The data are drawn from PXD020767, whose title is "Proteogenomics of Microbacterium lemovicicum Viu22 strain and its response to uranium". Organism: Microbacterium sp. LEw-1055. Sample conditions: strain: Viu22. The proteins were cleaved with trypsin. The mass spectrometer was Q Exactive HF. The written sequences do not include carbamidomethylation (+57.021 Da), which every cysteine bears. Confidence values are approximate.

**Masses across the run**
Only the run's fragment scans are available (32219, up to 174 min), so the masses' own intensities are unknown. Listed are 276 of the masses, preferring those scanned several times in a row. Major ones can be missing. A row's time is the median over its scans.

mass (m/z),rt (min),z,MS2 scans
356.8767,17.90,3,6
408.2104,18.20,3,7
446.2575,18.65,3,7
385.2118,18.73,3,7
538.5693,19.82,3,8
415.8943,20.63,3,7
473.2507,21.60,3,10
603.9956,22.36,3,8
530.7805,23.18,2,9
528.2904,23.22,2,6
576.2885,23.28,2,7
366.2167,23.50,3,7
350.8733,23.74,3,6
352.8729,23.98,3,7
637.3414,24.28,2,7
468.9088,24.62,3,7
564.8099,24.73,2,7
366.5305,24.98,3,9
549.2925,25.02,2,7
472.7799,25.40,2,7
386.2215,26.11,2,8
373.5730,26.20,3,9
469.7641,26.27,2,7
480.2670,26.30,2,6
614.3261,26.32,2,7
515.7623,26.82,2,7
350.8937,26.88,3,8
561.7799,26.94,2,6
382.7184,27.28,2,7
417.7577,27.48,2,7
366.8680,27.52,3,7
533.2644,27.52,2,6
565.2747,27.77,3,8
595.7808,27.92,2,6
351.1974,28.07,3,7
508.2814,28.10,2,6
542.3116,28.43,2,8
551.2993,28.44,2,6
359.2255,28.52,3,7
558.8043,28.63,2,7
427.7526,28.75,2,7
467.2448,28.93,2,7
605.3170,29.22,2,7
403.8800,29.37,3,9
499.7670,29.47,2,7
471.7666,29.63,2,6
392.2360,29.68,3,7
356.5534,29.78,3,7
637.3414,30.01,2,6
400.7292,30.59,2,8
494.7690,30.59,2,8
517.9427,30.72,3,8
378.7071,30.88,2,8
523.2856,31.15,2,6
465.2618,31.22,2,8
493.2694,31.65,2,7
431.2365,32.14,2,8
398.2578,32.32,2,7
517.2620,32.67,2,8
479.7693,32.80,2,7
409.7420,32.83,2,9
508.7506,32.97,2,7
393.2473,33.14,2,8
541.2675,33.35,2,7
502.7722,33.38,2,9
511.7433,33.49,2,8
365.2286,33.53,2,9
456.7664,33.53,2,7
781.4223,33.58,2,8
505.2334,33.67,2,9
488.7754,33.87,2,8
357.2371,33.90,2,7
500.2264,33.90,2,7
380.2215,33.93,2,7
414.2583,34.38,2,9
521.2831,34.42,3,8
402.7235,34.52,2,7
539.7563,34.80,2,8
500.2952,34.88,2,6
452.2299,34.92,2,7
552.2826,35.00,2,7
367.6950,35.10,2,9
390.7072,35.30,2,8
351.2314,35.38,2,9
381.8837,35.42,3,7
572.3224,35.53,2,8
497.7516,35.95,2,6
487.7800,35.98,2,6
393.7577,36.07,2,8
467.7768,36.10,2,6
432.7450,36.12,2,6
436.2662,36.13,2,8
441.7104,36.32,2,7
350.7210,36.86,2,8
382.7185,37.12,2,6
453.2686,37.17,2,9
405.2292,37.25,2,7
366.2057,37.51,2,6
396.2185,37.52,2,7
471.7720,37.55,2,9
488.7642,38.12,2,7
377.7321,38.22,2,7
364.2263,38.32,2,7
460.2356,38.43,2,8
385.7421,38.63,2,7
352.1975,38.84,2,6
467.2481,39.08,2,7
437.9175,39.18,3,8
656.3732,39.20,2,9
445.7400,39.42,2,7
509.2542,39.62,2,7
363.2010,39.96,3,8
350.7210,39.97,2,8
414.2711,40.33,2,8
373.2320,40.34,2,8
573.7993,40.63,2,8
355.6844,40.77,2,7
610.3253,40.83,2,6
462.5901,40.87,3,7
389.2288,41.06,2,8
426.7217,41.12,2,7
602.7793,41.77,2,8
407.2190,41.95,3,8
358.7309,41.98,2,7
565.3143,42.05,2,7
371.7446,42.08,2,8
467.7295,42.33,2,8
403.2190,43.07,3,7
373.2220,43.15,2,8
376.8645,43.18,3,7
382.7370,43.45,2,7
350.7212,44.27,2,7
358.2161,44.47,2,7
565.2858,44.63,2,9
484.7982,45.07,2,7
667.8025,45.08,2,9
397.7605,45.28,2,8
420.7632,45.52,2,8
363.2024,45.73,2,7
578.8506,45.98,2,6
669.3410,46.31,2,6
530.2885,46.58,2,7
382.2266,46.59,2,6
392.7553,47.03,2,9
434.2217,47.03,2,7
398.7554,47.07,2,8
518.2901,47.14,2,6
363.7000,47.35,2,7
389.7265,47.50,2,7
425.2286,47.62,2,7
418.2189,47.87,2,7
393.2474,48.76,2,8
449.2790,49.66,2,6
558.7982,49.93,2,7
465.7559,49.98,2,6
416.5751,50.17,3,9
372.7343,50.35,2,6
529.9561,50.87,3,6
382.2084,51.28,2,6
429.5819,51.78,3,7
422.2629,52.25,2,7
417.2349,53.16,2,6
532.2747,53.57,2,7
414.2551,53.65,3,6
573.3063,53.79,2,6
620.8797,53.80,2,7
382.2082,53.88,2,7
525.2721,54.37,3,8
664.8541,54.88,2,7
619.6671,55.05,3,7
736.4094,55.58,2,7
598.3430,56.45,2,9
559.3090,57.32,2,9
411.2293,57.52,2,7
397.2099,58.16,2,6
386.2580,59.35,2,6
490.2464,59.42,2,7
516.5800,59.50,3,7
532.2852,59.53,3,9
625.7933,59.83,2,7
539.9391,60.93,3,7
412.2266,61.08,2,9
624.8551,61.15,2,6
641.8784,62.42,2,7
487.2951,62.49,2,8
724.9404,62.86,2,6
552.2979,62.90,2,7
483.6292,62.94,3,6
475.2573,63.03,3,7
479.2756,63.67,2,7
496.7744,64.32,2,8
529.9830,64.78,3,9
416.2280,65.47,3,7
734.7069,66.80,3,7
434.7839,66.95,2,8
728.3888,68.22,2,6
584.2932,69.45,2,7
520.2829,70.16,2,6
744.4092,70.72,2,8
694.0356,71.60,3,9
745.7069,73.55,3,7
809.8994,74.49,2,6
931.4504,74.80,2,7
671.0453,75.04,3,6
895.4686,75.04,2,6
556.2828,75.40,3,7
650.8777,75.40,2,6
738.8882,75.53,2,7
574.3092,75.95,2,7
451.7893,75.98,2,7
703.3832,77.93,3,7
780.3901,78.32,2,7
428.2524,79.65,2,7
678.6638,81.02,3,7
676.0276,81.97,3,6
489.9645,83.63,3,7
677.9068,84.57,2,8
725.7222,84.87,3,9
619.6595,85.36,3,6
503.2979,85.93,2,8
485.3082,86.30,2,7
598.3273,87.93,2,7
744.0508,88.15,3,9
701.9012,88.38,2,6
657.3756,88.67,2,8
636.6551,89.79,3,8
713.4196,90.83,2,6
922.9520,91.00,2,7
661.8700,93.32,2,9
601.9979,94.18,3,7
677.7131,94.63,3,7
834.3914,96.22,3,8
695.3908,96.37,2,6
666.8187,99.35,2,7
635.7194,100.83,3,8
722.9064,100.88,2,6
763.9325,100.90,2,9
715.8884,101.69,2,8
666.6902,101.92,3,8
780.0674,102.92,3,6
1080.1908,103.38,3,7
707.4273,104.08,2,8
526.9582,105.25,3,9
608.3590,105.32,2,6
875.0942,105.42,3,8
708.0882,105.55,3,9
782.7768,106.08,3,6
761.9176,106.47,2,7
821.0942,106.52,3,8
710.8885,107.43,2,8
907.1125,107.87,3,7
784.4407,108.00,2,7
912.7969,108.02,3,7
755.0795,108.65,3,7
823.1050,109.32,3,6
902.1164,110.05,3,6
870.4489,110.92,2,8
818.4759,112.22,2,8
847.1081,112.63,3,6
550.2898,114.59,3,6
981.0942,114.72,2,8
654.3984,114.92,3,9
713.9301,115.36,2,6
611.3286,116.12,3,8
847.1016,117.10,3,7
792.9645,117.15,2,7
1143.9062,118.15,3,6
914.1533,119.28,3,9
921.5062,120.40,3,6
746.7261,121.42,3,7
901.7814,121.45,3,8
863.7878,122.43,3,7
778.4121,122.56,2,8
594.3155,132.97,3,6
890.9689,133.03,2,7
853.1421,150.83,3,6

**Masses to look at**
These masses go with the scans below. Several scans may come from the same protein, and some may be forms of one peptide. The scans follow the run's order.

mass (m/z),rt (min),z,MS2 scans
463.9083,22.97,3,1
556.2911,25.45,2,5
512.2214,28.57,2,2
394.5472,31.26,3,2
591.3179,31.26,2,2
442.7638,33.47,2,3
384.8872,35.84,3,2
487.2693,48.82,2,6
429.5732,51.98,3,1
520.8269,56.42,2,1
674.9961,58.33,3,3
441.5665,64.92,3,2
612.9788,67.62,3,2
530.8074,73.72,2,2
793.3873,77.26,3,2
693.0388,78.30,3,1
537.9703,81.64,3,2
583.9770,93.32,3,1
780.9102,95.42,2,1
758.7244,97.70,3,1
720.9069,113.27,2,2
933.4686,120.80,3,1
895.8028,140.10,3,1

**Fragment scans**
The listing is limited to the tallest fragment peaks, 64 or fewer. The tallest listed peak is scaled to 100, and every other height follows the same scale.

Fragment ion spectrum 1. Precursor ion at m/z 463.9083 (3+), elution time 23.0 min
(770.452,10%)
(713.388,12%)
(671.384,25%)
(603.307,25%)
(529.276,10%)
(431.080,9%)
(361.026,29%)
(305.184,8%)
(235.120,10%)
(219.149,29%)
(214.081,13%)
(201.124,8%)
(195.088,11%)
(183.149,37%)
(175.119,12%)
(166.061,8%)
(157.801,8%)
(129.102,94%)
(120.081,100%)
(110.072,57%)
Top candidate: no confident match

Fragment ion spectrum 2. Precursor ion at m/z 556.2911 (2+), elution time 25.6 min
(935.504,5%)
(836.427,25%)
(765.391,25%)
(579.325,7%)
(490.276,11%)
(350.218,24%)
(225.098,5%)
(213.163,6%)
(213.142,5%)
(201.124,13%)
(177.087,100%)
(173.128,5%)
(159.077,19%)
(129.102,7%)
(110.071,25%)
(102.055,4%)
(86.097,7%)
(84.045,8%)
Top candidate: LVHSAAEGAVTG
Conf.: very strong, 99%
Peaks accounted for: {"E-H2O immonium": 84.05, "L/I immonium": 86.10, "E immonium": 102.06, "H immonium": 110.07, "y(2)-H2O": 159.08, "int(VT-CO)": 173.13, "y(2)": 177.09, "int(VT)": 201.12, "b(2)": 213.16, "int(HS)": 225.10, "b(3)": 350.22, "b(5)-H2O": 490.28, "b(6)": 579.33, "b(8)": 765.39, "b(9)": 836.43, "b(10)": 935.50}

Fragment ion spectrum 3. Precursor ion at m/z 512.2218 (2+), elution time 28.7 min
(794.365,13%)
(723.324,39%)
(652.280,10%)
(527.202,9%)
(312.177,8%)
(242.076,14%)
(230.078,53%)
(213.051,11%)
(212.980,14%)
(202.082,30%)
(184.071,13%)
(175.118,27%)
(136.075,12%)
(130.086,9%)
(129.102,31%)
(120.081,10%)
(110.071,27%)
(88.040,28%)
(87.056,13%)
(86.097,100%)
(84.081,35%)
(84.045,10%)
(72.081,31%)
Top candidate: NDAPVAEGASA with a sodium ion in place of a proton (+21.982 Da); the site is not settled
Conf.: weak, 40%
Also possible: anything else - weak, 60%
Peaks accounted for: {"V immonium": 72.08, "a(1)": 87.06, "D immonium": 88.04, "a(2)": 202.08, "b(2)-NH3": 213.05, "b(2)": 230.08, "y(6)": 527.20, "y(8)": 723.32, "y(9)": 794.37}

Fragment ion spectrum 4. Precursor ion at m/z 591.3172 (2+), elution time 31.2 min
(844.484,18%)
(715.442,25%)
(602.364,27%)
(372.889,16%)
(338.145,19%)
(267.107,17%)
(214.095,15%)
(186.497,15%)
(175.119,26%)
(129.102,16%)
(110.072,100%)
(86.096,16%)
Top candidate: EAHEISGALVR
Conf.: strong, 90%
Peaks accounted for: {"L/I immonium": 86.10, "H immonium": 110.07, "y(1)": 175.12, "int(HE)": 267.11, "b(3)": 338.15, "y(6)": 602.36, "y(7)": 715.44, "y(8)": 844.48}

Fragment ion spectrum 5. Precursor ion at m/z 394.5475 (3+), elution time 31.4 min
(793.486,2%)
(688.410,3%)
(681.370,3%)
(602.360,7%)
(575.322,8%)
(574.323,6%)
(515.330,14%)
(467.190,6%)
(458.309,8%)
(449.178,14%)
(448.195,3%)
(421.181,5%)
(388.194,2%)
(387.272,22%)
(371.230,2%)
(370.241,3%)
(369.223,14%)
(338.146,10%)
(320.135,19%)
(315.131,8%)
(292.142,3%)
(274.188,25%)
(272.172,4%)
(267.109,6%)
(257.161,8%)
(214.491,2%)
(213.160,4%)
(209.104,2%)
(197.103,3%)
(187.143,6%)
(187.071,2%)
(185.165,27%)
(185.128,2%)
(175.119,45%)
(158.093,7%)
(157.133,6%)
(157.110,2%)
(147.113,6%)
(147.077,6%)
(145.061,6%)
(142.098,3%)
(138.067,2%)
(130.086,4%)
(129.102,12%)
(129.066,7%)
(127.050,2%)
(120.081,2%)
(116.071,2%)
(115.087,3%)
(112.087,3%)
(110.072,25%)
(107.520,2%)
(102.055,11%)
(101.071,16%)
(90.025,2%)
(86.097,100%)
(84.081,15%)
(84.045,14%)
The same neutral mass as scan 4, in a different charge state and at about the same time. Recurring here: scan 4's b(3), y(1) and y(6).
Top candidate: EAHEISGALVR
Conf.: very strong, 99%
Peaks accounted for: {"E-H2O immonium": 84.05, "L/I immonium": 86.10, "int(GA-CO)": 101.07, "a(1)": 102.06, "H immonium": 110.07, "R-NH3 immonium": 112.09, "int(SG-H2O)": 127.05, "int(GA)": 129.07, "int(SG)": 145.06, "y(1)-H2O": 157.11, "int(AL-CO)": 157.13, "y(1)-NH3": 158.09, "y(1)": 175.12, "int(AL)": 185.13, "int(LV-CO)": 185.17, "int(AH)": 209.10, "int(LV)": 213.16, "y(2)-NH3": 257.16, "int(HE)": 267.11, "y(2)": 274.19, "b(3)-H2O": 320.14, "b(3)": 338.15, "y(3)-NH3": 370.24, "y(3)": 387.27, "b(4)-H2O": 449.18, "y(4)": 458.31, "b(4)": 467.19, "y(5)": 515.33, "y(6)": 602.36}

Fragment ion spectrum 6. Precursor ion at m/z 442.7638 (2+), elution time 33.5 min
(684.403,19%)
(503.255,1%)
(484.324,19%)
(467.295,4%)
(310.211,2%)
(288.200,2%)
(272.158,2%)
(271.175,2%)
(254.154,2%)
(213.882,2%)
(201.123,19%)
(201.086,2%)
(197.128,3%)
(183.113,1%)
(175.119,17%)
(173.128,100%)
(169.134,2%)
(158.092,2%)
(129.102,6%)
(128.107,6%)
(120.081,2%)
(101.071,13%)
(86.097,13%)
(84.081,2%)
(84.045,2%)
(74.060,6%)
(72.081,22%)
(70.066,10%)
Top candidate: TVAEPVIR
Conf.: very strong, 99%
Peaks accounted for: {"P immonium": 70.07, "V immonium": 72.08, "a(1)": 74.06, "E-H2O immonium": 84.05, "L/I immonium": 86.10, "y(1)-NH3": 158.09, "int(PV-CO)": 169.13, "a(2)": 173.13, "y(1)": 175.12, "b(2)-H2O": 183.11, "int(PV)": 197.13, "int(AE)": 201.09, "b(2)": 201.12, "y(2)-NH3": 271.18, "b(3)": 272.16, "y(2)": 288.20, "int(PVI)": 310.21, "y(4)-NH3": 467.30, "y(4)": 484.32, "y(6)": 684.40}

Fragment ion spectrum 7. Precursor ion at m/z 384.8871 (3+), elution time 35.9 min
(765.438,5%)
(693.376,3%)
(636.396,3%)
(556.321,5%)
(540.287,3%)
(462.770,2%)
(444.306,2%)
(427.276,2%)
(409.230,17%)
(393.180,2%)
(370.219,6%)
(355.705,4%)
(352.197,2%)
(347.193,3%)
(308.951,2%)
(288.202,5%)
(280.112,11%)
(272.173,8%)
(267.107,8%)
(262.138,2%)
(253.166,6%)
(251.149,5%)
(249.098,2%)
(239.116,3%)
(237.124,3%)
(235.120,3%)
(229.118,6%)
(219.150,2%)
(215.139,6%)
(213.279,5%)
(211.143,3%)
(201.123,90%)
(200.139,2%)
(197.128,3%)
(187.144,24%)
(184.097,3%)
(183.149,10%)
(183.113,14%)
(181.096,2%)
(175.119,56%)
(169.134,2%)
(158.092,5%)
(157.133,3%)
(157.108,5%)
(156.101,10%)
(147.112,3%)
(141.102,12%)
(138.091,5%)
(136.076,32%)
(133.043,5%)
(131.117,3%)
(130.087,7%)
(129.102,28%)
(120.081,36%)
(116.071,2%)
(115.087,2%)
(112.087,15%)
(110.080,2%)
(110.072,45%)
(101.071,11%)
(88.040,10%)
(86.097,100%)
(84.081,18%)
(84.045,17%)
Top candidate: DLTLHELRR
Conf.: moderate, 80%
Also possible: anything else - very weak, 20%
Peaks accounted for: {"E-H2O immonium": 84.05, "L/I immonium": 86.10, "a(1)": 88.04, "H immonium": 110.07, "R-NH3 immonium": 112.09, "y(1)-H2O": 157.11, "y(1)-NH3": 158.09, "y(1)": 175.12, "int(LT-CO)": 187.14, "int(LT-H2O)": 197.13, "a(2)": 201.12, "int(LT)": 215.14, "b(2)": 229.12, "int(HE-CO)": 239.12, "int(HE-H2O)": 249.10, "int(LH)": 251.15, "int(HE)": 267.11, "y(5)-NH3^2+": 347.19, "int(TLH)": 352.20, "y(5)^2+": 355.71, "y(3)-NH3": 427.28, "y(3)": 444.31, "y(7)^2+": 462.77, "y(4)-NH3": 556.32, "y(5)-NH3": 693.38}

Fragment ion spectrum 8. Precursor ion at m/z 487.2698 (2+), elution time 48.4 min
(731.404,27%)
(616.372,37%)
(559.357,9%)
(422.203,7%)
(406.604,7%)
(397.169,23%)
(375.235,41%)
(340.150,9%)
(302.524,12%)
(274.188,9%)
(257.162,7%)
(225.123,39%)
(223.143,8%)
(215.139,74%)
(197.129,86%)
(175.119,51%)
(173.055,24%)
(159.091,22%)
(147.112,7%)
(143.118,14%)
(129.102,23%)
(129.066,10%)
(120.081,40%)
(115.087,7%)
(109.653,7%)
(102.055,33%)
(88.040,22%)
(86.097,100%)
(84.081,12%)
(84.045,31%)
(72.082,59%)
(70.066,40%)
Top candidate: ELDGALTVR
Conf.: very strong, 99%
Peaks accounted for: {"V immonium": 72.08, "E-H2O immonium": 84.05, "L/I immonium": 86.10, "D immonium": 88.04, "a(1)": 102.06, "int(GA)": 129.07, "int(DG)": 173.06, "y(1)": 175.12, "a(2)": 215.14, "b(2)-H2O": 225.12, "y(2)-NH3": 257.16, "y(2)": 274.19, "b(3)-H2O": 340.15, "y(3)": 375.24, "b(4)-H2O": 397.17, "y(5)": 559.36, "y(6)": 616.37, "y(7)": 731.40}

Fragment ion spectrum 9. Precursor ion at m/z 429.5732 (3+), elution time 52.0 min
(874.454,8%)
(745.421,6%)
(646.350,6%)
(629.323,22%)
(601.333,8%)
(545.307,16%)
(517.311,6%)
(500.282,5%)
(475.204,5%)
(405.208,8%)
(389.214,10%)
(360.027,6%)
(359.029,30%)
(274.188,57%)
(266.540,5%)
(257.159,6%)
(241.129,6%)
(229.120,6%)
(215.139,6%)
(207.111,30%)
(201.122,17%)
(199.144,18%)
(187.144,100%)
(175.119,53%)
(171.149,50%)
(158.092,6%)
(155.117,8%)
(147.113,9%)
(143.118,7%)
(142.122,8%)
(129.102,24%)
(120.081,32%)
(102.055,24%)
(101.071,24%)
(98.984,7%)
Top candidate: TRLEELGVDVR
Conf.: very strong, 99%
Peaks accounted for: {"E immonium": 102.06, "y(1)-NH3": 158.09, "y(1)": 175.12, "b(2)-NH3": 241.13, "y(2)-NH3": 257.16, "y(2)": 274.19, "y(3)": 389.21, "b(4)": 500.28, "y(5)": 545.31, "a(5)": 601.33, "b(5)": 629.32}

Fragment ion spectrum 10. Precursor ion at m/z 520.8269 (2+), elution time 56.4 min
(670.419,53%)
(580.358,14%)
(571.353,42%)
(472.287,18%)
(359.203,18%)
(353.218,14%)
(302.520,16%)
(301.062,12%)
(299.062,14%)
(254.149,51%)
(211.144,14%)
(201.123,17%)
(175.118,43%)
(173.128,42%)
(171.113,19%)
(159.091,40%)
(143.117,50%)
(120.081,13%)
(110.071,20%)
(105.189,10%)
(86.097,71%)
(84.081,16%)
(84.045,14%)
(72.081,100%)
Top candidate: VATVVVLPSR
Conf.: very strong, 99%
Peaks accounted for: {"V immonium": 72.08, "L/I immonium": 86.10, "a(2)": 143.12, "b(2)": 171.11, "int(TV-CO)": 173.13, "y(1)": 175.12, "int(TV)": 201.12, "int(LP)": 211.14, "b(3)-H2O": 254.15, "b(4)-H2O": 353.22, "y(3)": 359.20, "y(4)": 472.29, "y(5)": 571.35, "y(6)": 670.42}

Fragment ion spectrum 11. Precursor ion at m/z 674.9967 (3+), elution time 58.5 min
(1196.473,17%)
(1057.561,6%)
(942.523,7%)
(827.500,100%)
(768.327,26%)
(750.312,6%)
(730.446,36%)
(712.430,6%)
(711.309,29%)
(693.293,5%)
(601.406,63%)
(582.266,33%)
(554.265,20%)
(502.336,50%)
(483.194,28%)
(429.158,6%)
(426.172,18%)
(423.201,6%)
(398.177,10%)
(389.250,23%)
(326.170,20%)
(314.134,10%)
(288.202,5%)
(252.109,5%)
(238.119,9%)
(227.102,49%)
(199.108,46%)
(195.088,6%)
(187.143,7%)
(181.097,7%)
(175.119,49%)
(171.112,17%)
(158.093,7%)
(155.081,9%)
Top candidate: SSNHGVEGPTDDPEVLTLR
Conf.: very strong, 99%
Peaks accounted for: {"int(GP)": 155.08, "y(1)-NH3": 158.09, "int(PT-CO)": 171.11, "y(1)": 175.12, "int(PT-H2O)": 181.10, "int(HG)": 195.09, "int(PT)": 199.11, "int(PE)": 227.10, "int(NH)": 252.11, "y(2)": 288.20, "int(PTD)": 314.13, "int(PEV)": 326.17, "y(3)": 389.25, "a(4)": 398.18, "int(HGVE)": 423.20, "b(4)": 426.17, "b(5)": 483.19, "y(4)": 502.34, "a(6)": 554.27, "b(6)": 582.27, "y(5)": 601.41, "b(7)-H2O": 693.29, "b(7)": 711.31, "y(6)-H2O": 712.43, "y(6)": 730.45, "b(8)-H2O": 750.31, "b(8)": 768.33, "y(7)": 827.50, "y(8)": 942.52, "y(9)": 1057.56, "b(12)": 1196.47}

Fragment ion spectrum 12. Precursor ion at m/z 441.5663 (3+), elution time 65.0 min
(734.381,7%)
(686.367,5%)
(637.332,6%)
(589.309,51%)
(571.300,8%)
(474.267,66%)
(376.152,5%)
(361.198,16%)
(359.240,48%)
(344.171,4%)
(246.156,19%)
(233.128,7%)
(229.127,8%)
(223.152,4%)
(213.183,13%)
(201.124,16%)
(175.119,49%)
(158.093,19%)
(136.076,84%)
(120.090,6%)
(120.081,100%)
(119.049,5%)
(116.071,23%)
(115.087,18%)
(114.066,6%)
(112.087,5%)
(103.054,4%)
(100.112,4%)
Top candidate: FGRLDPYDLAR
Conf.: very strong, 99%
Peaks accounted for: {"R-NH3 immonium": 112.09, "F immonium": 120.08, "Y immonium": 136.08, "y(1)-NH3": 158.09, "y(1)": 175.12, "y(2)-NH3": 229.13, "y(2)": 246.16, "b(3)-NH3": 344.17, "y(3)": 359.24, "b(3)": 361.20, "int(DPY)": 376.15, "y(4)": 474.27, "b(5)-H2O": 571.30, "b(5)": 589.31, "y(5)": 637.33, "b(6)": 686.37, "y(6)": 734.38}

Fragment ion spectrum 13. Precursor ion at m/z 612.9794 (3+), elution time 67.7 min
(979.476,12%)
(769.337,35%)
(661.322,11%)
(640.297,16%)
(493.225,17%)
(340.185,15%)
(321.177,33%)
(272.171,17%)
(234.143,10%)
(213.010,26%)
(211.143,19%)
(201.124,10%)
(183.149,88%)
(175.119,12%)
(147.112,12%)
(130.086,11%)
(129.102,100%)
Top candidate: LKDATDLTPIEFGDSSK
Conf.: strong, 90%
Peaks accounted for: {"y(1)-H2O": 129.10, "y(1)-NH3": 130.09, "y(1)": 147.11, "y(2)": 234.14, "y(3)": 321.18, "b(3)-NH3": 340.19, "y(5)": 493.23, "y(6)": 640.30, "y(7)": 769.34, "y(9)": 979.48}

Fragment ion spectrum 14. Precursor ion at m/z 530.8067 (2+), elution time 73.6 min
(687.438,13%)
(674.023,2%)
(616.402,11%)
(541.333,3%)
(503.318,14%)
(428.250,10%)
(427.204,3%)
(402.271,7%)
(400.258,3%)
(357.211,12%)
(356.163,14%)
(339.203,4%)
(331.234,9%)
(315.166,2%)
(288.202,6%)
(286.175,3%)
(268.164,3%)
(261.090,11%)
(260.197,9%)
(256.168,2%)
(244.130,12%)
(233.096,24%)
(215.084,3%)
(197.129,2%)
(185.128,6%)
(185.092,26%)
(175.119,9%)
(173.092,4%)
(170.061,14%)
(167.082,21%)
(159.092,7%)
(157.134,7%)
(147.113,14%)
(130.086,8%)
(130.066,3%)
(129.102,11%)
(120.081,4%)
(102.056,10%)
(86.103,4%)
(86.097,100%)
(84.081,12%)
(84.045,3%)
Top candidate: EMLAITAAIK
Conf.: very strong, 99%
Peaks accounted for: {"E-H2O immonium": 84.05, "K-NH3 immonium": 84.08, "L/I immonium": 86.10, "a(1)": 102.06, "y(1)-H2O": 129.10, "y(1)-NH3": 130.09, "y(1)": 147.11, "int(LA-CO)": 157.13, "int(TA)": 173.09, "int(LA)": 185.13, "a(2)": 233.10, "int(TAA)": 244.13, "y(2)": 260.20, "b(2)": 261.09, "int(AIT-H2O)": 268.16, "int(AIT)": 286.18, "y(3)": 331.23, "b(3)-H2O": 356.16, "int(AITA)": 357.21, "y(4)": 402.27, "b(4)-H2O": 427.20, "y(5)": 503.32, "y(6)": 616.40, "y(7)": 687.44}

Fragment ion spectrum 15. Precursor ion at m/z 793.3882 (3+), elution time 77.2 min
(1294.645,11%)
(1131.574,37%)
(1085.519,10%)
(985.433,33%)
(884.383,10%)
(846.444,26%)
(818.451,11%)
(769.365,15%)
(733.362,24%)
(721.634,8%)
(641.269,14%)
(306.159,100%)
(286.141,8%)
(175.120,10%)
Top candidate: YREAVNLLGDYVTDKGYDMR
Conf.: very strong, 99%
Peaks accounted for: {"y(1)": 175.12, "int(LGD)": 286.14, "y(2)": 306.16, "y(5)": 641.27, "b(6)": 733.36, "y(6)": 769.37, "a(7)": 818.45, "b(7)": 846.44, "y(7)": 884.38, "y(8)": 985.43, "b(10)": 1131.57, "b(11)": 1294.65}

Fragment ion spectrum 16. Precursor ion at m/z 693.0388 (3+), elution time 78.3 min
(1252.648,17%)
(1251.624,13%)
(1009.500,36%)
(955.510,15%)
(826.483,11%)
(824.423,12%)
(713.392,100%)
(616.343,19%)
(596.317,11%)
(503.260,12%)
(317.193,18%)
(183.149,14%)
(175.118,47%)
Top candidate: VRPDAGVEQGLELPLADAAR
Conf.: very strong, 99%
Peaks accounted for: {"y(1)": 175.12, "y(3)": 317.19, "y(5)": 503.26, "b(6)": 596.32, "y(6)": 616.34, "y(7)": 713.39, "b(8)": 824.42, "y(8)": 826.48, "y(9)": 955.51, "b(10)": 1009.50, "b(12)": 1251.62}

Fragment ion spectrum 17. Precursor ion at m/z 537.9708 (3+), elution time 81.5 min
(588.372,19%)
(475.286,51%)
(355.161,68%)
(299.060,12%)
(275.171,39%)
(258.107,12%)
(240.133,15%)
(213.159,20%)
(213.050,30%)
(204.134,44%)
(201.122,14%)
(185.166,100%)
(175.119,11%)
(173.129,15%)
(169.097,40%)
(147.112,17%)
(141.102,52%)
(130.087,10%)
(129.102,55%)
Top candidate: VIPAADLSEQISLAGK
Conf.: strong, 90%
Peaks accounted for: {"y(1)-H2O": 129.10, "y(1)-NH3": 130.09, "int(PA-CO)": 141.10, "y(1)": 147.11, "int(PA)": 169.10, "int(LS-CO)": 173.13, "a(2)": 185.17, "int(LS)": 201.12, "y(2)": 204.13, "b(2)": 213.16, "int(PAA)": 240.13, "int(EQ)": 258.11, "y(3)": 275.17, "int(PAAD)": 355.16, "y(5)": 475.29, "y(6)": 588.37}

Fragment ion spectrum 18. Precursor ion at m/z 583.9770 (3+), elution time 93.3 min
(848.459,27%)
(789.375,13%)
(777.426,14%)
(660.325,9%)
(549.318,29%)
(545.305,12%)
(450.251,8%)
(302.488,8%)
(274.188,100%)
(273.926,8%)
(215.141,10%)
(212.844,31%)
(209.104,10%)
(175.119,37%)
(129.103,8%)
Top candidate: AHLGAVLDAIEDGVDVR
Conf.: very strong, 99%
Peaks accounted for: {"y(1)": 175.12, "b(2)": 209.10, "y(2)": 274.19, "b(5)": 450.25, "y(5)": 545.31, "b(6)": 549.32, "b(8)": 777.43, "y(7)": 789.38, "b(9)": 848.46}

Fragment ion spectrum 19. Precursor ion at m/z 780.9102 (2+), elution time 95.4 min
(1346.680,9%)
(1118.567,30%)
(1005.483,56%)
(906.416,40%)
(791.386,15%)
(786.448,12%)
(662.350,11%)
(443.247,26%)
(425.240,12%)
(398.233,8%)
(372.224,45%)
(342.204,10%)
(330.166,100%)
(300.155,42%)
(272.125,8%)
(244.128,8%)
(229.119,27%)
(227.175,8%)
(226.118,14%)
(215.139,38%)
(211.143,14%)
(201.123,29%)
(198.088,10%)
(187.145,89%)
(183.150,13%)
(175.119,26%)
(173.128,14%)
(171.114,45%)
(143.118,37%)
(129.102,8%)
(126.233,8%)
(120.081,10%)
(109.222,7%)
Top candidate: TLDLIVDEAELSSR
Conf.: weak, 50%
Also possible: TLDLLVDEAELSSR - weak, 50%
Fragments explained for the leading candidate: {"int(LS-CO)": 173.13, "y(1)": 175.12, "a(2)": 187.15, "int(LS)": 201.12, "b(2)": 215.14, "int(LI)": 227.18, "int(LD)": 229.12, "b(3)": 330.17, "int(LDL)": 342.20, "b(4)-H2O": 425.24, "b(4)": 443.25, "y(6)": 662.35, "y(7)": 791.39, "y(8)": 906.42, "y(9)": 1005.48, "y(10)": 1118.57, "y(12)": 1346.68}

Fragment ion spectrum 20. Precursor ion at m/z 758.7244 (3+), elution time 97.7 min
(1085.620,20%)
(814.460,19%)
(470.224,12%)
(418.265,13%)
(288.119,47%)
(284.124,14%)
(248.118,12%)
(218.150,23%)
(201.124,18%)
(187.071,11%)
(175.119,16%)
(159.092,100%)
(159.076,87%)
Top candidate: TGEWFGFQHVGITPDAITVAK
Conf.: strong, 90%
Peaks accounted for: {"b(2)": 159.08, "W immonium": 159.09, "int(GE)": 187.07, "y(2)-NH3": 201.12, "y(2)": 218.15, "int(PDA)": 284.12, "b(3)": 288.12, "y(4)": 418.27, "y(8)": 814.46, "y(11)": 1085.62}

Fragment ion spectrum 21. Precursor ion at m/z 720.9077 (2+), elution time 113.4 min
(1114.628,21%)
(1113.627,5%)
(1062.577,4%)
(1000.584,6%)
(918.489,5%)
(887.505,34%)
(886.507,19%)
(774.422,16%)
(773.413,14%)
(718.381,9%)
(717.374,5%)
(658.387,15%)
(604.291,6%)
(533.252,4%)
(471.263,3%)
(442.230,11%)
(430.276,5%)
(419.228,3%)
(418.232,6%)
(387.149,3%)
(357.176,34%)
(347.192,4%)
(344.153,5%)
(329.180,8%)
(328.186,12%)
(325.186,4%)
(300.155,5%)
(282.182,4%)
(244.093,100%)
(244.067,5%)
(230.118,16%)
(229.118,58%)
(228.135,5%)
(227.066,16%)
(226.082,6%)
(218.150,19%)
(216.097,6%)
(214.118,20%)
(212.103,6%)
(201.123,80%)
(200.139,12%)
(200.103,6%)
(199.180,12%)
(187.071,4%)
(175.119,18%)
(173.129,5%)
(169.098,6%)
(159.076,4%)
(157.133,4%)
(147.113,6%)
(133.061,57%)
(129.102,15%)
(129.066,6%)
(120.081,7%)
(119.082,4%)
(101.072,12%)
Top candidate: DLVNIIDVEAIAR
Conf.: very strong, 99%
Peaks accounted for: {"y(1)": 175.12, "a(2)": 201.12, "b(2)": 229.12, "int(VEA)": 300.16, "b(3)": 328.19, "y(4)": 430.28, "b(4)": 442.23, "y(6)": 658.39, "y(7)": 773.41, "y(10)": 1113.63}
Likely co-fragmented peptide: DQLISDAQTQAASILADAEAK/3 at m/z 720.37, with y(1) 147.11, y(2) 218.15, b(2) 244.09, y(3) 347.19, b(3) 357.18, y(5) 533.25, y(6) 604.29, y(7) 717.37

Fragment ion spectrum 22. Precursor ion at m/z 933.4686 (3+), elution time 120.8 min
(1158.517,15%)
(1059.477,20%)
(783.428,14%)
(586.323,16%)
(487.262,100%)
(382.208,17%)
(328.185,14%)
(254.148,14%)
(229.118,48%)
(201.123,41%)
Top candidate: DLVADAVVTEFPGVQVVDQDDVPGTGR
Conf.: strong, 90%
Peaks accounted for: {"a(2)": 201.12, "b(2)": 229.12, "int(PGV)": 254.15, "b(3)": 328.19, "int(PGVQ)": 382.21, "y(5)": 487.26, "y(6)": 586.32, "b(8)": 783.43, "y(10)": 1059.48, "y(11)": 1158.52}

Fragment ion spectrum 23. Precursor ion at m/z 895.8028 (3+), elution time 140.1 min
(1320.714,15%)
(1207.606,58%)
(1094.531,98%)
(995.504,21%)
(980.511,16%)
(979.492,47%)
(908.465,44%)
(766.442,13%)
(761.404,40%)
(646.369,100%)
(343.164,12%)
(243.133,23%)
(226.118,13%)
Top candidate: IEKPQAVDNLEQIIDAFDGIMVAR
Conf.: strong, 90%
Peaks accounted for: {"int(PQ)": 226.12, "b(2)": 243.13, "y(6)": 646.37, "y(7)": 761.40, "b(7)": 766.44, "y(8)": 908.47, "y(9)": 979.49, "b(9)": 995.50, "y(10)": 1094.53, "y(11)": 1207.61, "y(12)": 1320.71}

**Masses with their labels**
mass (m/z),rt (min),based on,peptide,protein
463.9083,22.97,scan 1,no label,-
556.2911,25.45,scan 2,LVHSAAEGAVTG,ilvD
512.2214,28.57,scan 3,NDAPVAEGASA with a sodium ion in place of a proton (+21.982 Da) (unlocalised) (only a guess),-
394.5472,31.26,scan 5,EAHEISGALVR,-
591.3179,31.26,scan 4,EAHEISGALVR,-
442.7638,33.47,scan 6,TVAEPVIR,-
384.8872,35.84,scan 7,DLTLHELRR (uncertain),-
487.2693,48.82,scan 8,ELDGALTVR,-
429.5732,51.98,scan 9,TRLEELGVDVR,-
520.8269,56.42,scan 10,VATVVVLPSR,-
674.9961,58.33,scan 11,SSNHGVEGPTDDPEVLTLR,-
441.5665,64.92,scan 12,FGRLDPYDLAR,-
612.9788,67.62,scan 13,LKDATDLTPIEFGDSSK,-
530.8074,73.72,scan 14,EMLAITAAIK,ilvD
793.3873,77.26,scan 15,YREAVNLLGDYVTDKGYDMR,-
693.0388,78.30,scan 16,VRPDAGVEQGLELPLADAAR,-
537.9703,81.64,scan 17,VIPAADLSEQISLAGK,-
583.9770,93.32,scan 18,AHLGAVLDAIEDGVDVR,-
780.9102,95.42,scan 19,TLDLIVDEAELSSR (I or L uncertain),ilvD
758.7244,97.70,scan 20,TGEWFGFQHVGITPDAITVAK,-
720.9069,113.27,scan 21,DLVNIIDVEAIAR,-
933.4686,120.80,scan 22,DLVADAVVTEFPGVQVVDQDDVPGTGR,-
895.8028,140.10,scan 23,IEKPQAVDNLEQIIDAFDGIMVAR,-

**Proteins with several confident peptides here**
- Scans 2, 14 and 19: 3 peptides of Dihydroxy-acid dehydratase (ilvD, A0A147F790, Microbacterium testaceum). These scans cover residues 462-471, 526-539 and 561-572 of its 572 residues.